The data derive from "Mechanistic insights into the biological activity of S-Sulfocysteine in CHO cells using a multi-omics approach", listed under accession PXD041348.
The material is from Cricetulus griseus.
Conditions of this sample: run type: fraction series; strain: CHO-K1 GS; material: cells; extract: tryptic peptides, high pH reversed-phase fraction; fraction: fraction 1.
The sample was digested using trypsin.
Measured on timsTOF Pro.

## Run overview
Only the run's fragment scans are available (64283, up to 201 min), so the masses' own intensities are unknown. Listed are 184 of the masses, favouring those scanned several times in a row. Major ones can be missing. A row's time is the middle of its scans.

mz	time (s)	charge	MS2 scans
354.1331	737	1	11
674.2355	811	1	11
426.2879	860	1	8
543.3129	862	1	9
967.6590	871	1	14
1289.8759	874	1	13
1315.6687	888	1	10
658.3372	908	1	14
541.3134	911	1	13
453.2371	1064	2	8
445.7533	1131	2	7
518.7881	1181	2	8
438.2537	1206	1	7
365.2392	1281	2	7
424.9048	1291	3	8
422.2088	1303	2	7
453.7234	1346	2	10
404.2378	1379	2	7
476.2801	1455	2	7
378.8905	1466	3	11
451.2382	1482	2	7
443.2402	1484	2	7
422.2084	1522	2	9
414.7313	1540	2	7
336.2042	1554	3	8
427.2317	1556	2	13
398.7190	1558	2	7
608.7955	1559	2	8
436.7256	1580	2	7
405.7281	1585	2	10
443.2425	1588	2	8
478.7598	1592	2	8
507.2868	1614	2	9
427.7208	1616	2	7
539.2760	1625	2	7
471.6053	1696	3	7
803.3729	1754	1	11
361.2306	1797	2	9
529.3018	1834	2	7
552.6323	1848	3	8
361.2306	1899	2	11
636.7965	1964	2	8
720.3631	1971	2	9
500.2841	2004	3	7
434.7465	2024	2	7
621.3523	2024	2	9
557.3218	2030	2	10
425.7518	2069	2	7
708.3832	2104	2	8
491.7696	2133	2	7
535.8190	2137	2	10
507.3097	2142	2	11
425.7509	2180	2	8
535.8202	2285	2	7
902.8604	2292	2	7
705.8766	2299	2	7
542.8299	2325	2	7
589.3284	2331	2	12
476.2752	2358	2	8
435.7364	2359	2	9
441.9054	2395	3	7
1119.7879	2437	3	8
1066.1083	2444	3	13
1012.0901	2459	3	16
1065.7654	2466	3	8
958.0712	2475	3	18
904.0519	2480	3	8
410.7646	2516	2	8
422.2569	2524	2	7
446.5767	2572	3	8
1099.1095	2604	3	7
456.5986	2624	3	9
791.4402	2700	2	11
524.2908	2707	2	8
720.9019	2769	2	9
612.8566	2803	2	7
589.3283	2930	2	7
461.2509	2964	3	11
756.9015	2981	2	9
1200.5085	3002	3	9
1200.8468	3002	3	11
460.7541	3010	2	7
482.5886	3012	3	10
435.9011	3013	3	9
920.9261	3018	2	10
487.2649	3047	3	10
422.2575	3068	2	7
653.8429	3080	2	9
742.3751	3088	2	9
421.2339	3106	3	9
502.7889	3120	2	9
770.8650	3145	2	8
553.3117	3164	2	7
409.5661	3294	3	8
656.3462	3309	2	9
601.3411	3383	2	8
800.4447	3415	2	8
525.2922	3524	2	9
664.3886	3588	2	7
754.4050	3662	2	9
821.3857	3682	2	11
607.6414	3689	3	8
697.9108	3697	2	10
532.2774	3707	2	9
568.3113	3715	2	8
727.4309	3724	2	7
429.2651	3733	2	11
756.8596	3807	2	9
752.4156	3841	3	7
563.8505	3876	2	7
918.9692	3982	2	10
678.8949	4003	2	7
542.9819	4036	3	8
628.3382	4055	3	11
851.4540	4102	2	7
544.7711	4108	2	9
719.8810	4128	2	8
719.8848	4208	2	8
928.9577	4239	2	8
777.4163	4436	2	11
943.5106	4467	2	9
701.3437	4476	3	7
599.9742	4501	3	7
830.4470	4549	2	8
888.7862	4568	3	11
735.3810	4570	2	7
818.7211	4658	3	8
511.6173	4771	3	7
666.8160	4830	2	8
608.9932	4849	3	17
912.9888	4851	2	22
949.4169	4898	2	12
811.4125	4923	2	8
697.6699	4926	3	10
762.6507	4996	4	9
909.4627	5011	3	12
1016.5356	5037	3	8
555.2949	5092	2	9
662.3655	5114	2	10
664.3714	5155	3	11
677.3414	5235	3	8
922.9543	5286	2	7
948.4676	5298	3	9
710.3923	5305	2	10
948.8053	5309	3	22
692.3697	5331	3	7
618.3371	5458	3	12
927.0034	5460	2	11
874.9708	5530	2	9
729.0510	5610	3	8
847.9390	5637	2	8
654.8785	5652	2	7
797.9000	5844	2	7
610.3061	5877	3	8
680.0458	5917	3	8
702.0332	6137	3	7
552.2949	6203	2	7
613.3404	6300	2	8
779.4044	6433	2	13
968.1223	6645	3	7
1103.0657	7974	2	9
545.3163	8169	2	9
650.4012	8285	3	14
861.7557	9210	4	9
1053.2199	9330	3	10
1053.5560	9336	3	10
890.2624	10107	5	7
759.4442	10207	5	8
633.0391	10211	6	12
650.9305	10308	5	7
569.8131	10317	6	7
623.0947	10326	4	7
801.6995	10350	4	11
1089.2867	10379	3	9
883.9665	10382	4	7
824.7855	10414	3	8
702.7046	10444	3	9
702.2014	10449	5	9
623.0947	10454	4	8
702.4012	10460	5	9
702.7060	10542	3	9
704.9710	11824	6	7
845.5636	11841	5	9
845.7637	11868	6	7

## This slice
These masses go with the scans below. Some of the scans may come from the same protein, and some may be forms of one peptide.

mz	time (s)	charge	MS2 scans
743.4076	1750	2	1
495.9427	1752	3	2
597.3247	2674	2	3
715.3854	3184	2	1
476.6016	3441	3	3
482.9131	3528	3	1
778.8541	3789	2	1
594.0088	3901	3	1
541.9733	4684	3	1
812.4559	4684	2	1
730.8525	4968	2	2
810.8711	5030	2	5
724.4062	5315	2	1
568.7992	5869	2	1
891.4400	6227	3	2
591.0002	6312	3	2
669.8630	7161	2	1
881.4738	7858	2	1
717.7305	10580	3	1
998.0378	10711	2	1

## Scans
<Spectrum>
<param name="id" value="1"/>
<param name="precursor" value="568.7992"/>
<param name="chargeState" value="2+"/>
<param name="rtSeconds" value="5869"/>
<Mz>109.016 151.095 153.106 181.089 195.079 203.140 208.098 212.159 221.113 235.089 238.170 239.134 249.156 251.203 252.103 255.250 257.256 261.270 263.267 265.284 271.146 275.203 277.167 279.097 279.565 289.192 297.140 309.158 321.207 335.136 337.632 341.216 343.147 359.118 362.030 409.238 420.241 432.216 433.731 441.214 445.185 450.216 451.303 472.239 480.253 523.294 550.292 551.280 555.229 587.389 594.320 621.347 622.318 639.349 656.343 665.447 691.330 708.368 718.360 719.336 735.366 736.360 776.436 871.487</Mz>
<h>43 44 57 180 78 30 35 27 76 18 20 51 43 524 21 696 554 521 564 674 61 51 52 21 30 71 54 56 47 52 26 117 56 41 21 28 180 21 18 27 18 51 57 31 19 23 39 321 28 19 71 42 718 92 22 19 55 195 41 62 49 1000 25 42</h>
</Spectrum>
ID: [TMTpro]-DMANPTAL
Conf.: fairly confident
Other possibilities: nothing close
From: Isocitrate dehydrogenase [NAD] subunit, mitochondrial (Idh3a, A0A8C2M7Q8)
Peaks accounted for:
- y2, 203.140
- b1, 420.241
- b2, 551.280
- b3, 622.318
- b4, 736.360
- b4-NH3, 719.336
- a3, 594.320
- a4, 708.368

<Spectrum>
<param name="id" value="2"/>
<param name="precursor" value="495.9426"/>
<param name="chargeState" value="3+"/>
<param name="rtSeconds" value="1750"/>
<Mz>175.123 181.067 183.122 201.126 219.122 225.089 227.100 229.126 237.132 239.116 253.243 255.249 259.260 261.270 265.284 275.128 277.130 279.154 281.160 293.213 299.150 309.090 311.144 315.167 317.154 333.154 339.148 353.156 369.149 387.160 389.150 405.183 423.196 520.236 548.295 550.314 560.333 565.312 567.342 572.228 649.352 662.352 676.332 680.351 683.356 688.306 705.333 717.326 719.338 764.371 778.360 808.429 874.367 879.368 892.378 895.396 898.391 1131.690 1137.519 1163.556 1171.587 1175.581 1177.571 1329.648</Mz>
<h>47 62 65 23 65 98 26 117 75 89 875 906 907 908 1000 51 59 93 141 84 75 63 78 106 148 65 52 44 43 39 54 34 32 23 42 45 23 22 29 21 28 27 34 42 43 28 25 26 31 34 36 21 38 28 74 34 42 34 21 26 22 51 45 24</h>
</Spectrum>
ID: [TMTpro]-TQDDRDK[TMTpro]
Conf.: leaning
Other possibilities: nothing close
From: Sodium/potassium-transporting ATPase subunit beta (I79_000753, G3GSY1), if the peptide is right
Peaks accounted for:
- b3, 649.352
- b4, 764.371

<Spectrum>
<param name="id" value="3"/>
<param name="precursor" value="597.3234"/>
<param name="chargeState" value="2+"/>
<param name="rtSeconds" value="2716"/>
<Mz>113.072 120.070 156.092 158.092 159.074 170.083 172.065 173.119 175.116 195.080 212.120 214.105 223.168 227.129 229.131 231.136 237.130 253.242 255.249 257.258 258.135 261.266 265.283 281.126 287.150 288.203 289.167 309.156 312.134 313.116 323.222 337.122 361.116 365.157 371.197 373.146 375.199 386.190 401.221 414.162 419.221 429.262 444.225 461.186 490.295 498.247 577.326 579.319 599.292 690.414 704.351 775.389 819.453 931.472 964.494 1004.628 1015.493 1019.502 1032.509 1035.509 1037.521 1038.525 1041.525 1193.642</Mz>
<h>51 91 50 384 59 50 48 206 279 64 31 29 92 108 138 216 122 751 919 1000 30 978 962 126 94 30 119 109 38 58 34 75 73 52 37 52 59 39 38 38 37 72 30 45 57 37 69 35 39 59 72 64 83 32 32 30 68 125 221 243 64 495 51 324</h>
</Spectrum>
ID: [TMTpro]-NASLEEAR
Conf.: fairly confident
Other possibilities: nothing close
From: Interleukin-1 receptor-associated kinase-like 2 (Irak2, G3GX41)
Peaks accounted for:
- y1, 175.116
- y3, 375.199
- y6, 704.351
- y7, 775.389
- b2, 490.295
- b3, 577.326
- b4, 690.414
- b5, 819.453
- y1-NH3, 158.092
- y2-NH3, 229.131
- b6-NH3, 931.472
- parent, 1193.642

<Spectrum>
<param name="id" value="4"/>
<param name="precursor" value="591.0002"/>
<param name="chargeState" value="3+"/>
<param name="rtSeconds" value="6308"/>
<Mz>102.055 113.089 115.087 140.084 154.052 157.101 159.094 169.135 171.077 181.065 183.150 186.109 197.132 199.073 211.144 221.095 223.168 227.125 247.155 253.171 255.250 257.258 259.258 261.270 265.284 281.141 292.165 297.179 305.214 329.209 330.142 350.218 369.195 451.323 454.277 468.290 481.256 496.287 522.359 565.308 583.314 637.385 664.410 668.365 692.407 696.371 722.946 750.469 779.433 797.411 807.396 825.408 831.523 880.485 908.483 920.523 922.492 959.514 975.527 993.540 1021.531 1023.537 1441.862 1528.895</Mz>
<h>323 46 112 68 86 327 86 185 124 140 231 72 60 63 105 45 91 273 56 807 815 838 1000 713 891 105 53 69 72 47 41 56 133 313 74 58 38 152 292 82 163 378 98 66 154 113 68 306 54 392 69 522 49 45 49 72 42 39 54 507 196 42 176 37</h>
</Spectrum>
ID: [Acetyl]-AESPLREPVLDAK[TMTpro]
Conf.: confident
Other possibilities: nothing close
From: COMM domain-containing protein 6 (Commd6, A0A8C2MZI9)
Peaks accounted for:
- y1, 451.323
- y2, 522.359
- y3, 637.385
- y4, 750.469
- y10, 1441.862
- y11, 1528.895
- b6, 696.371
- b7, 825.408
- b9, 1021.531
- y2-NH3++, 253.171
- y5-H2O, 831.523
- y9-NH3++, 664.410
- b7-H2O, 807.396
- a7, 797.411
- a9, 993.540
- SPLR internal, 454.277
- PLRE internal, 496.287
- PLREPV internal, 692.407
- imm E, 102.055
- whole tag, 305.214

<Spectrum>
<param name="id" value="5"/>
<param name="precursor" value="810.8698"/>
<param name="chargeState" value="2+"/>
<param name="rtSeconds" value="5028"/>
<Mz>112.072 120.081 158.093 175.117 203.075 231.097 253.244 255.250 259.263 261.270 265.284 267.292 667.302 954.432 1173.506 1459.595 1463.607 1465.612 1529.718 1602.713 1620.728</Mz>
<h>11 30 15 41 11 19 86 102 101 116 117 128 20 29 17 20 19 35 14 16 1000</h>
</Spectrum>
ID: [TMTpro]-C[Carbamidomethyl]SDFTEEIC[Carbamidomethyl]R
Conf.: fairly confident
Other possibilities: nothing close
From: Isocitrate dehydrogenase [NAD] subunit, mitochondrial (Idh3a, A0A8C2M7Q8)
Peaks accounted for:
- y1, 175.117
- y7, 954.432
- b3, 667.302
- b7, 1173.506
- y1-NH3, 158.093
- parent, 1620.728
- imm F, 120.081

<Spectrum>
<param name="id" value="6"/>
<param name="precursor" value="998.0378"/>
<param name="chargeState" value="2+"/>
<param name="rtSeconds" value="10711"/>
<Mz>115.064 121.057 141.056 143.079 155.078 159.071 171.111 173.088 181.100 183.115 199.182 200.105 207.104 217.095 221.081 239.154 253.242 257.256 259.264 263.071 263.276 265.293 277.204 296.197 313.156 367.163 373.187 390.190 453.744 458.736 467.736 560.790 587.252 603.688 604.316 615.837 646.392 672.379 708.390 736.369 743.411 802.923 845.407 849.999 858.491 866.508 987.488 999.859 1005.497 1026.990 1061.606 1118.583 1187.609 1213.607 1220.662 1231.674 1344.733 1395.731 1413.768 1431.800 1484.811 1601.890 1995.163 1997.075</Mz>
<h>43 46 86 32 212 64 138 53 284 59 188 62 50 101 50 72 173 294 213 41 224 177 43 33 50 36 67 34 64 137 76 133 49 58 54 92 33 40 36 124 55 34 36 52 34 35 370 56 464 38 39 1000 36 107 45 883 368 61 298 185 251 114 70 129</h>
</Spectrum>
ID: [TMTpro]-DMANPTALLLSAVMML
Conf.: confident
Other possibilities: nothing close
From: Isocitrate dehydrogenase [NAD] subunit, mitochondrial (Idh3a, A0A8C2M7Q8)
Peaks accounted for:
- y10, 1061.606
- b4, 736.369
- b7, 1005.497
- b8, 1118.583
- b9, 1231.674
- b10, 1344.733
- b11, 1431.800
- b13, 1601.890
- b3-H2O, 604.316
- b7-H2O, 987.488
- b11-H2O, 1413.768
- b12-H2O, 1484.811
- AV internal, 171.111

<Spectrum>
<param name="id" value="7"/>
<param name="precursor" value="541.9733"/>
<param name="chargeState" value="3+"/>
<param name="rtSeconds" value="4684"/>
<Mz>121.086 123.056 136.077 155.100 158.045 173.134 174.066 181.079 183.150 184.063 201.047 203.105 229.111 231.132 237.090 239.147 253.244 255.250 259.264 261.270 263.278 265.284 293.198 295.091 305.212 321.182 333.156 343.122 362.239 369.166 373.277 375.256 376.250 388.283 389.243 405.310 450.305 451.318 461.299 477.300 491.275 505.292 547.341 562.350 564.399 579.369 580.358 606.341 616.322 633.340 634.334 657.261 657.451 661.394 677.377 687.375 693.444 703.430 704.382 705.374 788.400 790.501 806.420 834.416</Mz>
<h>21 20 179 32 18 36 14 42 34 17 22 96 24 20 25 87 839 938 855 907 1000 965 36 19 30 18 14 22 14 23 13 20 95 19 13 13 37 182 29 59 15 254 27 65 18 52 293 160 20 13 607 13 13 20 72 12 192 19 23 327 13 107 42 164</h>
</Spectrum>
ID: [TMTpro]-AEEAEPLEK[TMTpro]
Conf.: confident
Other possibilities: nothing close
From: 5'-nucleotidase domain-containing protein 1 (Nt5dc1, A0A8C2MJB2)
Peaks accounted for:
- y1, 451.318
- y2, 580.358
- y3, 693.444
- y4, 790.501
- b1, 376.250
- b2, 505.292
- b3, 634.334
- b4, 705.374
- b5, 834.416
- y2-H2O, 562.350
- b3-H2O, 616.322
- a2, 477.300
- a3, 606.341
- a4, 677.377
- a5, 806.420
- whole tag, 305.212

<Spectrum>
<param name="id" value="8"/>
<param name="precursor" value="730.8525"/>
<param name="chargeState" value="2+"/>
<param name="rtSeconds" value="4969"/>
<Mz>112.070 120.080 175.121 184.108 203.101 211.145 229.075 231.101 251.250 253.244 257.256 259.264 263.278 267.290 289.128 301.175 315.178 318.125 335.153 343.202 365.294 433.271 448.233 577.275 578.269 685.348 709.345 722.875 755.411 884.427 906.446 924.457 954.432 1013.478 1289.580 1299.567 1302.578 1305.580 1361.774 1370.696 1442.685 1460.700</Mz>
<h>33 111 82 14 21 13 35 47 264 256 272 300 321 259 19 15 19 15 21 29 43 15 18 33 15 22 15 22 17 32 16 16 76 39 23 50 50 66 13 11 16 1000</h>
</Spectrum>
Against scan 5, the neutral mass is about 160.03 Da lighter. The peaks in common include scan 5's y1 and y7. Moved by the same mass: that scan's b7 to 1013.478 (b6 here).
ID: [TMTpro]-SDFTEEIC[Carbamidomethyl]R
Conf.: fairly confident
Other possibilities: nothing close
From: Isocitrate dehydrogenase [NAD] subunit, mitochondrial (Idh3a, A0A8C2M7Q8)
Peaks accounted for:
- y1, 175.121
- y2, 335.153
- y3, 448.233
- y4, 577.275
- y7, 954.432
- b5, 884.427
- b6, 1013.478
- y2-NH3, 318.125
- parent, 1460.700
- imm F, 120.080

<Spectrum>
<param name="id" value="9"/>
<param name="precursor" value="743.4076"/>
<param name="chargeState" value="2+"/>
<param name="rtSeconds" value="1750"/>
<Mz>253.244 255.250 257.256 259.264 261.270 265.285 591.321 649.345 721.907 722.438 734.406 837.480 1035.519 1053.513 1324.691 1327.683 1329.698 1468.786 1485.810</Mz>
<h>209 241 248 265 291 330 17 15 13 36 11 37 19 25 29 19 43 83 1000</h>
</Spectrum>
ID: [TMTpro]-TQDDRDK[TMTpro]
Conf.: fairly confident
Other possibilities: nothing close
From: Sodium/potassium-transporting ATPase subunit beta (I79_000753, G3GSY1)
Peaks accounted for:
- y3, 722.438
- y4, 837.480
- b3, 649.345
- b6, 1035.519
- parent-H2O++, 734.406
- parent, 1485.810

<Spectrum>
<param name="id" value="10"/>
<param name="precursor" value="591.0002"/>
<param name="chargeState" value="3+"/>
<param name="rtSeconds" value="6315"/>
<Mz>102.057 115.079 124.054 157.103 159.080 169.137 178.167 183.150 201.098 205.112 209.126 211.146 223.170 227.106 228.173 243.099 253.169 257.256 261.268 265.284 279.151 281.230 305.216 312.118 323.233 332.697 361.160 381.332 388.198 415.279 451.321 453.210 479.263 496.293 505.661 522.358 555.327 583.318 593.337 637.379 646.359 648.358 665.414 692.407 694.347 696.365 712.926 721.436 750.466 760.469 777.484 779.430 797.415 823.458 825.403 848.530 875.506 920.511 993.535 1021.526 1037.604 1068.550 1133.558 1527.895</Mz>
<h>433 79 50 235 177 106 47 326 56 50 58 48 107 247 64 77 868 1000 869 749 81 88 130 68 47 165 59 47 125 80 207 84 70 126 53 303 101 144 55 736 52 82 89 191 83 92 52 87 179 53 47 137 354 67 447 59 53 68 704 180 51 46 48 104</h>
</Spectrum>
The same precursor as scan 4 and at about the same time. The peaks in common include scan 4's b6, b7, b9, y1, y2, y3 and y4.
ID: [Acetyl]-AESPLREPVLDAK[TMTpro]
Conf.: confident
Other possibilities: nothing close
From: COMM domain-containing protein 6 (Commd6, A0A8C2MZI9)
Peaks accounted for:
- y1, 451.321
- y2, 522.358
- y3, 637.379
- y4, 750.466
- y10++, 721.436
- b2, 243.099
- b6, 696.365
- b7, 825.403
- b9, 1021.526
- y2-NH3++, 253.169
- y10-NH3++, 712.926
- b3-H2O, 312.118
- a7, 797.415
- a9, 993.535
- PLREP internal, 593.337
- PLREPV internal, 692.407
- whole tag, 305.216

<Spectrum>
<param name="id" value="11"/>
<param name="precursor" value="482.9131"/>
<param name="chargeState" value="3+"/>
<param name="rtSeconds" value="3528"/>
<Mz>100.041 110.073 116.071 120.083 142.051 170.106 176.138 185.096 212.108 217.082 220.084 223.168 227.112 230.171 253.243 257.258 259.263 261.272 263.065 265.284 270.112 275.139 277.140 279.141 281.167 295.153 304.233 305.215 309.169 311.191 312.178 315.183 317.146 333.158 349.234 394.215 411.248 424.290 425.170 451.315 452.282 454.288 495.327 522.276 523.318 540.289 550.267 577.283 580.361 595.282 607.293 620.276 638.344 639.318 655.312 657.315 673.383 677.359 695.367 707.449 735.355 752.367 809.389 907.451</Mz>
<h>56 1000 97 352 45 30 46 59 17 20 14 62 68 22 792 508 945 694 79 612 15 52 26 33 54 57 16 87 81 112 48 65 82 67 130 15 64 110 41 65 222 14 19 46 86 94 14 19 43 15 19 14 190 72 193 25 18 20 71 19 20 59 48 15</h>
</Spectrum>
ID: [TMTpro]-FADGPDEVHR
Conf.: confident
Other possibilities: nothing close
From: Acyl-CoA dehydrogenase family member 10 (Acad10, G3H290)
Peaks accounted for:
- y2, 312.178
- y3, 411.248
- y4, 540.289
- y5, 655.312
- y6, 752.367
- y7, 809.389
- b1, 452.282
- b2, 523.318
- b3, 638.344
- b4, 695.367
- b6, 907.451
- y2-NH3, 295.153
- y3-NH3, 394.215
- y4-H2O, 522.276
- b4-H2O, 677.359
- a1, 424.290
- a2, 495.327
- imm H, 110.073
- imm F, 120.083
- whole tag, 305.215

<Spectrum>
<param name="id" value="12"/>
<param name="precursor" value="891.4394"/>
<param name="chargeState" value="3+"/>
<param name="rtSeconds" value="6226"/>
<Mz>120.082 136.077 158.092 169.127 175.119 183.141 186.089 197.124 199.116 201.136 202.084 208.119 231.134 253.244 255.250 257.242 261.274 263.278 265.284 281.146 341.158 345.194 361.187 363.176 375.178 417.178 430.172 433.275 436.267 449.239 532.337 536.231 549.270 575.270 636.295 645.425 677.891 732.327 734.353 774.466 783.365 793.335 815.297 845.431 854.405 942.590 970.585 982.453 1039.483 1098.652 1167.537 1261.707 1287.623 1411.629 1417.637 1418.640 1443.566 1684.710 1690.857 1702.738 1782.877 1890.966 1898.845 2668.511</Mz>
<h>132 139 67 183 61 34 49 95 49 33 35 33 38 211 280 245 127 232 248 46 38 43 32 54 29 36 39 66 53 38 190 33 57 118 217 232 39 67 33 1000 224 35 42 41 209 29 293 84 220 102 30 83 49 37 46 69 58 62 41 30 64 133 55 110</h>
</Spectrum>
ID: [TMTpro]-QVIEPVQYDEQGQAFSTSEGR
Conf.: confident
Other possibilities: nothing close
From: Small ribosomal subunit protein uS9m (Mrps9, G3H5N7)
Peaks accounted for:
- y1, 175.119
- y3, 361.187
- y5, 549.270
- y6, 636.295
- y7, 783.365
- y8, 854.405
- y9, 982.453
- y10, 1039.483
- y11, 1167.537
- y13, 1411.629
- y15, 1702.738
- y17, 1898.845
- b1, 433.275
- b2, 532.337
- b3, 645.425
- b4, 774.466
- b6, 970.585
- b7, 1098.652
- b8, 1261.707
- b12, 1690.857
- y1-NH3, 158.092
- y11-H2O++, 575.270
- y15-H2O, 1684.710
- a6, 942.590
- QG internal, 186.089
- imm F, 120.082
- imm Y, 136.077

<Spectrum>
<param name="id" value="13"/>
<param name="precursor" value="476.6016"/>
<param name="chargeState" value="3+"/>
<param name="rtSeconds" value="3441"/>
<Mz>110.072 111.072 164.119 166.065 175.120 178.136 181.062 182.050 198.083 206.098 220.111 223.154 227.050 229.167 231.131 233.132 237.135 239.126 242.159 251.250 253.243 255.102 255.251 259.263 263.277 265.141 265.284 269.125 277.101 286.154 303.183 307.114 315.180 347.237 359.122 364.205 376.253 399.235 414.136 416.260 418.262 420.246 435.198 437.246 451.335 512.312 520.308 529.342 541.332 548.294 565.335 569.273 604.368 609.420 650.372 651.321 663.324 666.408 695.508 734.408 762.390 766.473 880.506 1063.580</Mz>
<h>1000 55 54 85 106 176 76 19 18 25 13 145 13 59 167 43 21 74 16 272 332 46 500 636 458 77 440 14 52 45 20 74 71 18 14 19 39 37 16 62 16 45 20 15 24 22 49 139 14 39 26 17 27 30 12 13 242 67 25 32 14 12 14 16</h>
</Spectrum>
ID: [TMTpro]-DQDVHIIQR
Conf.: confident
Other possibilities: nothing close
From: DNA-directed RNA polymerase (I79_009193, G3HF40)
Peaks accounted for:
- y1, 175.120
- y2, 303.183
- y3, 416.260
- y4, 529.342
- y5, 666.408
- y7, 880.506
- b1, 420.246
- b2, 548.294
- b3, 663.324
- b4, 762.390
- y2-NH3, 286.154
- y3-NH3, 399.235
- y4-NH3, 512.312
- a2, 520.308
- imm H, 110.072

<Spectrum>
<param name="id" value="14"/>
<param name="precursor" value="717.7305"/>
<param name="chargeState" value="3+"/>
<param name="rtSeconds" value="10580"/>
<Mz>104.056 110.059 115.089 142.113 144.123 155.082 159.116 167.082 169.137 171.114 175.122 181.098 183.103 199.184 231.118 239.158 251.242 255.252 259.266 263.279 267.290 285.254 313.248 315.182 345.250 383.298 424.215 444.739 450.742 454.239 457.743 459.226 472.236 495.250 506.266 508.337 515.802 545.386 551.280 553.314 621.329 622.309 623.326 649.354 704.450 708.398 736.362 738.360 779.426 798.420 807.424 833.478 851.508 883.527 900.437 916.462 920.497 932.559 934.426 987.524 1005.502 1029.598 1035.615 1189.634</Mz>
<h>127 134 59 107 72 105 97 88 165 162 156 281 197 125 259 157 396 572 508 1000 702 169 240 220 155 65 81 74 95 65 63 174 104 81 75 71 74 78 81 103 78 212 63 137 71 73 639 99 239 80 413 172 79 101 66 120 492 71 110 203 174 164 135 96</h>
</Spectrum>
Relative to scan 1, the neutral mass is about 1014.59 Da heavier. Shared peaks include scan 1's b2, b3 and b4.
ID: [TMTpro]-DMANPTALLLSAVMMLR
Conf.: confident
Other possibilities: nothing close
From: Isocitrate dehydrogenase [NAD] subunit, mitochondrial (Idh3a, A0A8C2M7Q8)
Peaks accounted for:
- y1, 175.122
- y5, 649.354
- y7, 807.424
- y8, 920.497
- y13++, 708.398
- b2, 551.280
- b3, 622.309
- b4, 736.362
- b7, 1005.502
- b6-H2O, 916.462

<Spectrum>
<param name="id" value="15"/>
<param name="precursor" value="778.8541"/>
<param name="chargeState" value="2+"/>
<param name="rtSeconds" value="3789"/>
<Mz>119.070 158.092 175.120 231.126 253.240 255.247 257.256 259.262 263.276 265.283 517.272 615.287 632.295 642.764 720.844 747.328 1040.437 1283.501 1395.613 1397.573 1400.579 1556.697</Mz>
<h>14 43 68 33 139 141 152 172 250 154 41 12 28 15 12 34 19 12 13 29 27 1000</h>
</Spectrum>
ID: [TMTpro]-C[Carbamidomethyl]VMDDDNEVR
Conf.: fairly confident
Other possibilities: nothing close
From: Coatomer subunit gamma (Copg1, G3HID3)
Peaks accounted for:
- y1, 175.120
- y4, 517.272
- y5, 632.295
- y6, 747.328
- b6, 1040.437
- b8, 1283.501
- y1-NH3, 158.092
- parent, 1556.697

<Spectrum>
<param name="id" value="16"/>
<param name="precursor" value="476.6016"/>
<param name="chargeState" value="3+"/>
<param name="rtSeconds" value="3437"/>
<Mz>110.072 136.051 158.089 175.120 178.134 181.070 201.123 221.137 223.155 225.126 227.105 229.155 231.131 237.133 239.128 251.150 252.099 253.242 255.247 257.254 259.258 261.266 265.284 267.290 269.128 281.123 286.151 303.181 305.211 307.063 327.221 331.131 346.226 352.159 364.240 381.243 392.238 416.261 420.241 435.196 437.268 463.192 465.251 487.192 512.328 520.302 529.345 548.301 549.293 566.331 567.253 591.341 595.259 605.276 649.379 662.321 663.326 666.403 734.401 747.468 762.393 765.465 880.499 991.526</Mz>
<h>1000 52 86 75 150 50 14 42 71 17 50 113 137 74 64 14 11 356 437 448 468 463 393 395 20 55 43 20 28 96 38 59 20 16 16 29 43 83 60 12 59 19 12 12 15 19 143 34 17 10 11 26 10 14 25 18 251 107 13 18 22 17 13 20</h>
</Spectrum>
The same precursor as scan 13 and at about the same time. Recurring here: that scan's b3, b4, y1, y2, y3, y4, y5 and y7.
ID: [TMTpro]-DQDVHIIQR
Conf.: confident
Other possibilities: nothing close
From: DNA-directed RNA polymerase (I79_009193, G3HF40)
Peaks accounted for:
- y1, 175.120
- y2, 303.181
- y3, 416.261
- y4, 529.345
- y5, 666.403
- y6, 765.465
- y7, 880.499
- b1, 420.241
- b2, 548.301
- b3, 663.326
- b4, 762.393
- y2-NH3, 286.151
- y5-NH3, 649.379
- y8-NH3, 991.526
- a2, 520.302
- a4, 734.401
- DVH internal, 352.159
- imm H, 110.072

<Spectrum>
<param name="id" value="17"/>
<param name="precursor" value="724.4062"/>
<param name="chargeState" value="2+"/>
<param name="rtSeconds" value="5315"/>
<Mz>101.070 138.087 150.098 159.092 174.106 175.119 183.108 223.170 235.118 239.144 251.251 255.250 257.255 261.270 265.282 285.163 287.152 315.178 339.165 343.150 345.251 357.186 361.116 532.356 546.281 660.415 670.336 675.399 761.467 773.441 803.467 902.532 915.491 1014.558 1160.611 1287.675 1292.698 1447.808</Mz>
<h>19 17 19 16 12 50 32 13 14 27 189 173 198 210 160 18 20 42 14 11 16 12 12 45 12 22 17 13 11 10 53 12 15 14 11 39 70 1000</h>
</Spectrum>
ID: [TMTpro]-EVAAQVEELR
Conf.: fairly confident
Other possibilities: nothing close
From: DNA-directed RNA polymerase (I79_009193, G3HF40)
Peaks accounted for:
- y1, 175.119
- y8, 915.491
- y9, 1014.558
- b4, 675.399
- b6, 902.532
- b8, 1160.611
- parent, 1447.808
- imm Q, 101.070

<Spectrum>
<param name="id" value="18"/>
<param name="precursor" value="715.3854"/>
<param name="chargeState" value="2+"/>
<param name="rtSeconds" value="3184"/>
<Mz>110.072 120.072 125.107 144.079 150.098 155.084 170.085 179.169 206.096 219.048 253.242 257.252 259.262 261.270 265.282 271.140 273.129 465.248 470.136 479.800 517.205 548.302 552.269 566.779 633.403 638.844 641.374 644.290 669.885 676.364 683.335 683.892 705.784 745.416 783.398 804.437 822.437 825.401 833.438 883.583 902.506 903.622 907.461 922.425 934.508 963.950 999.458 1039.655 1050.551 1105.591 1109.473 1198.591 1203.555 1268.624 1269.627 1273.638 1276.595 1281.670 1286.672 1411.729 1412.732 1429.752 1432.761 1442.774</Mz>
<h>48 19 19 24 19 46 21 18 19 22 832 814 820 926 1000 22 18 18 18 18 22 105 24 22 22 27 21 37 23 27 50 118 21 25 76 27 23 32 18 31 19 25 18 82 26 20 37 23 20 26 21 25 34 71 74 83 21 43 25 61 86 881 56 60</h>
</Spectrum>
ID: [TMTpro]-QDVC[Carbamidomethyl]DGK[TMTpro]
Conf.: fairly confident
Other possibilities: nothing close
From: Serine/threonine-protein kinase Nek3 (A0A8C2LHM2)
Peaks accounted for:
- y4, 783.398
- b2, 548.302
- b5, 922.425
- parent, 1429.752

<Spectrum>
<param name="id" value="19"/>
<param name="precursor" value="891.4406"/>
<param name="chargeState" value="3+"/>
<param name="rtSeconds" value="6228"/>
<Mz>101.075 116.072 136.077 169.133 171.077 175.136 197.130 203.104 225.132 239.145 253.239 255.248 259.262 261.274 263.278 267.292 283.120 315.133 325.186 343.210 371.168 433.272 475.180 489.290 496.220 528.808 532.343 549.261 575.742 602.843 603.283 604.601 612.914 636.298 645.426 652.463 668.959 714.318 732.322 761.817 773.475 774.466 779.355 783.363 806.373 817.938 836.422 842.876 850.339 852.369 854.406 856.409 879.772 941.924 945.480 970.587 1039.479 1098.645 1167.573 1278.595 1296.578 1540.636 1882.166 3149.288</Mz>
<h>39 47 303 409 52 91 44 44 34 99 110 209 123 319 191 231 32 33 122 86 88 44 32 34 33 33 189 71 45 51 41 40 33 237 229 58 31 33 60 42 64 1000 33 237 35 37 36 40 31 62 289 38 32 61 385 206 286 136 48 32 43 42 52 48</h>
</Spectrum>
The same precursor as scan 12 and at about the same time. Recurring here: scan 12's b4, b6, b7, y5, y6, y7, y8 and y10.
ID: [TMTpro]-QVIEPVQYDEQGQAFSTSEGR
Conf.: confident
Other possibilities: nothing close
From: Small ribosomal subunit protein uS9m (Mrps9, G3H5N7)
Peaks accounted for:
- y5, 549.261
- y6, 636.298
- y7, 783.363
- y8, 854.406
- y10, 1039.479
- y12, 1296.578
- b1, 433.272
- b2, 532.343
- b3, 645.426
- b4, 774.466
- b6, 970.587
- b7, 1098.645
- PV-CO internal, 169.133
- PV internal, 197.130
- PVQ internal, 325.186
- PVQYDE internal, 732.322
- imm Y, 136.077

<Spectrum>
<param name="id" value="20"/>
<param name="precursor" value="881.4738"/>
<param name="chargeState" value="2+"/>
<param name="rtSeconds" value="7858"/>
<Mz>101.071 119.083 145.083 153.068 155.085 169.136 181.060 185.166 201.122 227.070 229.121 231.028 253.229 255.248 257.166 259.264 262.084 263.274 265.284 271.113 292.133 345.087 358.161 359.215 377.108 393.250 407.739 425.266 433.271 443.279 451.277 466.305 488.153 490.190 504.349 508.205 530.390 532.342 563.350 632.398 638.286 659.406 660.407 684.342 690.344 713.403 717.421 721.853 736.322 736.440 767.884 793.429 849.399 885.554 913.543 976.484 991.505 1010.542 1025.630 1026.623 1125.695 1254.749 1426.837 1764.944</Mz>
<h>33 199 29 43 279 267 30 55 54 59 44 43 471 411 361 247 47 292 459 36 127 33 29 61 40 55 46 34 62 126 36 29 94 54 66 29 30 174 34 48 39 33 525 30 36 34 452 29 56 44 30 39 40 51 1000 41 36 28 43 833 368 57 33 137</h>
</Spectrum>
ID: [TMTpro]-QVQGPVLVEDTC[Carbamidomethyl]L
Conf.: confident
Other possibilities: nothing close
From: Inosine triphosphate pyrophosphatase (Itpa, A0A9J7G5M3)
Peaks accounted for:
- y2, 292.133
- y4, 508.205
- y6, 736.322
- y7, 849.399
- b1, 433.271
- b2, 532.342
- b3, 660.407
- b4, 717.421
- b6, 913.543
- b7, 1026.623
- b8, 1125.695
- b9, 1254.749
- y4-H2O, 490.190
- a2, 504.349
- a3, 632.398
- a6, 885.554
- TC[Carbamidomethyl] internal, 262.084
- imm Q, 101.071

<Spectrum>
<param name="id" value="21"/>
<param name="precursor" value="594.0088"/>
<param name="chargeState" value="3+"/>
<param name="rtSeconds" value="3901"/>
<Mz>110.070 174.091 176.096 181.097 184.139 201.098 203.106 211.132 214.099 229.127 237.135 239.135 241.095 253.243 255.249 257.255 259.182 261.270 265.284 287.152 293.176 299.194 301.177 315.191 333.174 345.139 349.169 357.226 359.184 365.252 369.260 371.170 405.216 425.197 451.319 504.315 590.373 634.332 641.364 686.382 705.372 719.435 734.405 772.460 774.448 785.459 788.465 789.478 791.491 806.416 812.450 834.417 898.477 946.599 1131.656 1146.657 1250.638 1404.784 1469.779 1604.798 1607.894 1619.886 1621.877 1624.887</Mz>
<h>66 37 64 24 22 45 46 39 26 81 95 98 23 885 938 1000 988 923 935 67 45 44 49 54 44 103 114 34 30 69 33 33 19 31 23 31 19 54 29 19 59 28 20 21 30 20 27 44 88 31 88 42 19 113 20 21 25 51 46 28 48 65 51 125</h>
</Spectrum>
Relative to scan 7, the neutral mass is about 156.11 Da heavier. The peaks in common include that scan's b3, b4 and b5. Moved by the same mass: scan 7's y4 to 946.599 (y5 here).
ID: [TMTpro]-AEEAEPLEK[TMTpro]R
Conf.: fairly confident
Other possibilities: nothing close
From: 5'-nucleotidase domain-containing protein 1 (Nt5dc1, A0A8C2MJB2)
Peaks accounted for:
- y5, 946.599
- b3, 634.332
- b4, 705.372
- b5, 834.417
- y3-NH3, 719.435
- a5, 806.416

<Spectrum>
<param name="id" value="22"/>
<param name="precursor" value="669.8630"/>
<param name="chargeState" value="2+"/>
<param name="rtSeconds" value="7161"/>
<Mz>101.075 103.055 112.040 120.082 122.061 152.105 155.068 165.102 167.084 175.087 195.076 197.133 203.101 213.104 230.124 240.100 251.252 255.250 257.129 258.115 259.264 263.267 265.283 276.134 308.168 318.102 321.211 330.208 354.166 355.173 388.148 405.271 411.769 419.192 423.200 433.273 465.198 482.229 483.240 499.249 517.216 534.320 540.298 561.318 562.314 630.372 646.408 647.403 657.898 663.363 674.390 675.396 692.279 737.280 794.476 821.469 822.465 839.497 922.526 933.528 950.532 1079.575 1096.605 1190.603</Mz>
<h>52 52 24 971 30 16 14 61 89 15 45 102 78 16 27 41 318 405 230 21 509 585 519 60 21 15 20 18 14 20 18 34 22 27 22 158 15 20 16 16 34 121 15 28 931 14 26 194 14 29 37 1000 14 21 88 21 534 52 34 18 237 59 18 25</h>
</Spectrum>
ID: [TMTpro]-QEIFQEQL
Conf.: fairly confident
Other possibilities: nothing close
From: Coatomer subunit gamma (Copg1, G3HID3)
Peaks accounted for:
- b1, 433.273
- b2, 562.314
- b3, 675.396
- b4, 822.465
- b5, 950.532
- b6, 1079.575
- y4-H2O, 499.249
- b7-NH3, 1190.603
- a1, 405.271
- a2, 534.320
- a3, 647.403
- a4, 794.476
- a5, 922.526
- FQ internal, 276.134
- imm F, 120.082

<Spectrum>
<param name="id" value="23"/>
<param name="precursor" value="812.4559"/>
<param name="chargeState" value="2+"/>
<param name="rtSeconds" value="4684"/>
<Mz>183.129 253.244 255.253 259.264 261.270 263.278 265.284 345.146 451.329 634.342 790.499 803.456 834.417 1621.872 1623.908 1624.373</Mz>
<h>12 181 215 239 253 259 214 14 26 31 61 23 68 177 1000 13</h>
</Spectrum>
Same neutral mass as scan 7, at another charge and at about the same time. Recurring here: scan 7's b3, b5 and y4.
ID: [TMTpro]-AEEAEPLEK[TMTpro]
Conf.: fairly confident
Other possibilities: nothing close
From: 5'-nucleotidase domain-containing protein 1 (Nt5dc1, A0A8C2MJB2)
Peaks accounted for:
- y4, 790.499
- b3, 634.342
- b5, 834.417
- parent-H2O++, 803.456
- parent, 1623.908

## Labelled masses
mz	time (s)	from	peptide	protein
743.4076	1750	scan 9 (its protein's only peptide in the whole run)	[TMTpro]-TQDDRDK[TMTpro]	Sodium/potassium-transporting ATPase subunit beta (G3GSY1) (rests on one peptide)
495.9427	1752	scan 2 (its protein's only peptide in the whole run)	[TMTpro]-TQDDRDK[TMTpro] (uncertain)	Sodium/potassium-transporting ATPase subunit beta (G3GSY1), if the peptide is right (rests on one peptide)
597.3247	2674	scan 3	[TMTpro]-NASLEEAR	Irak2
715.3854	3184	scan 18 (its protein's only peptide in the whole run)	[TMTpro]-QDVC[Carbamidomethyl]DGK[TMTpro]	Serine/threonine-protein kinase Nek3 (A0A8C2LHM2) (rests on one peptide)
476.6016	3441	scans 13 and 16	[TMTpro]-DQDVHIIQR	DNA-directed RNA polymerase (G3HF40)
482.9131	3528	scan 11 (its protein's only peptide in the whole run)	[TMTpro]-FADGPDEVHR	Acad10 (rests on one peptide)
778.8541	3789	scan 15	[TMTpro]-C[Carbamidomethyl]VMDDDNEVR	Copg1
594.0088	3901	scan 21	[TMTpro]-AEEAEPLEK[TMTpro]R	Nt5dc1
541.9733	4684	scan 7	[TMTpro]-AEEAEPLEK[TMTpro]	Nt5dc1
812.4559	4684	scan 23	[TMTpro]-AEEAEPLEK[TMTpro]	Nt5dc1
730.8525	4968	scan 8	[TMTpro]-SDFTEEIC[Carbamidomethyl]R	Idh3a
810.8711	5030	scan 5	[TMTpro]-C[Carbamidomethyl]SDFTEEIC[Carbamidomethyl]R	Idh3a
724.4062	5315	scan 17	[TMTpro]-EVAAQVEELR	DNA-directed RNA polymerase (G3HF40)
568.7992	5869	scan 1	[TMTpro]-DMANPTAL	Idh3a
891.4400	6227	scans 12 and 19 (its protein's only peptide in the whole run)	[TMTpro]-QVIEPVQYDEQGQAFSTSEGR	Mrps9 (rests on one peptide)
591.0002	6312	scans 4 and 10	[Acetyl]-AESPLREPVLDAK[TMTpro]	Commd6
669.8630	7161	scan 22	[TMTpro]-QEIFQEQL	Copg1
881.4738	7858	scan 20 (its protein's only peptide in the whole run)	[TMTpro]-QVQGPVLVEDTC[Carbamidomethyl]L	Itpa (rests on one peptide)
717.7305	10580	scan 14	[TMTpro]-DMANPTALLLSAVMMLR	Idh3a
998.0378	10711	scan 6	[TMTpro]-DMANPTALLLSAVMML	Idh3a

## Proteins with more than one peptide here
- Scans 1, 5, 6, 8 and 14: 5 peptides of Isocitrate dehydrogenase [NAD] subunit, mitochondrial (Idh3a, A0A8C2M7Q8). These scans cover residues 316-332 and 367-376 of its 382 residues.
- Scans 7, 21 and 23: 2 peptides of 5'-nucleotidase domain-containing protein 1 (Nt5dc1, A0A8C2MJB2). These scans cover residues 350-359 of its 462 residues.
- Scans 13, 16 and 17: 2 peptides of DNA-directed RNA polymerase (I79_009193, G3HF40). These scans cover residues 278-286 and 926-935 of its 1232 residues.
- Scans 15 and 22: 2 peptides of Coatomer subunit gamma (Copg1, G3HID3). These scans cover residues 516-525 and 610-617 of its 874 residues.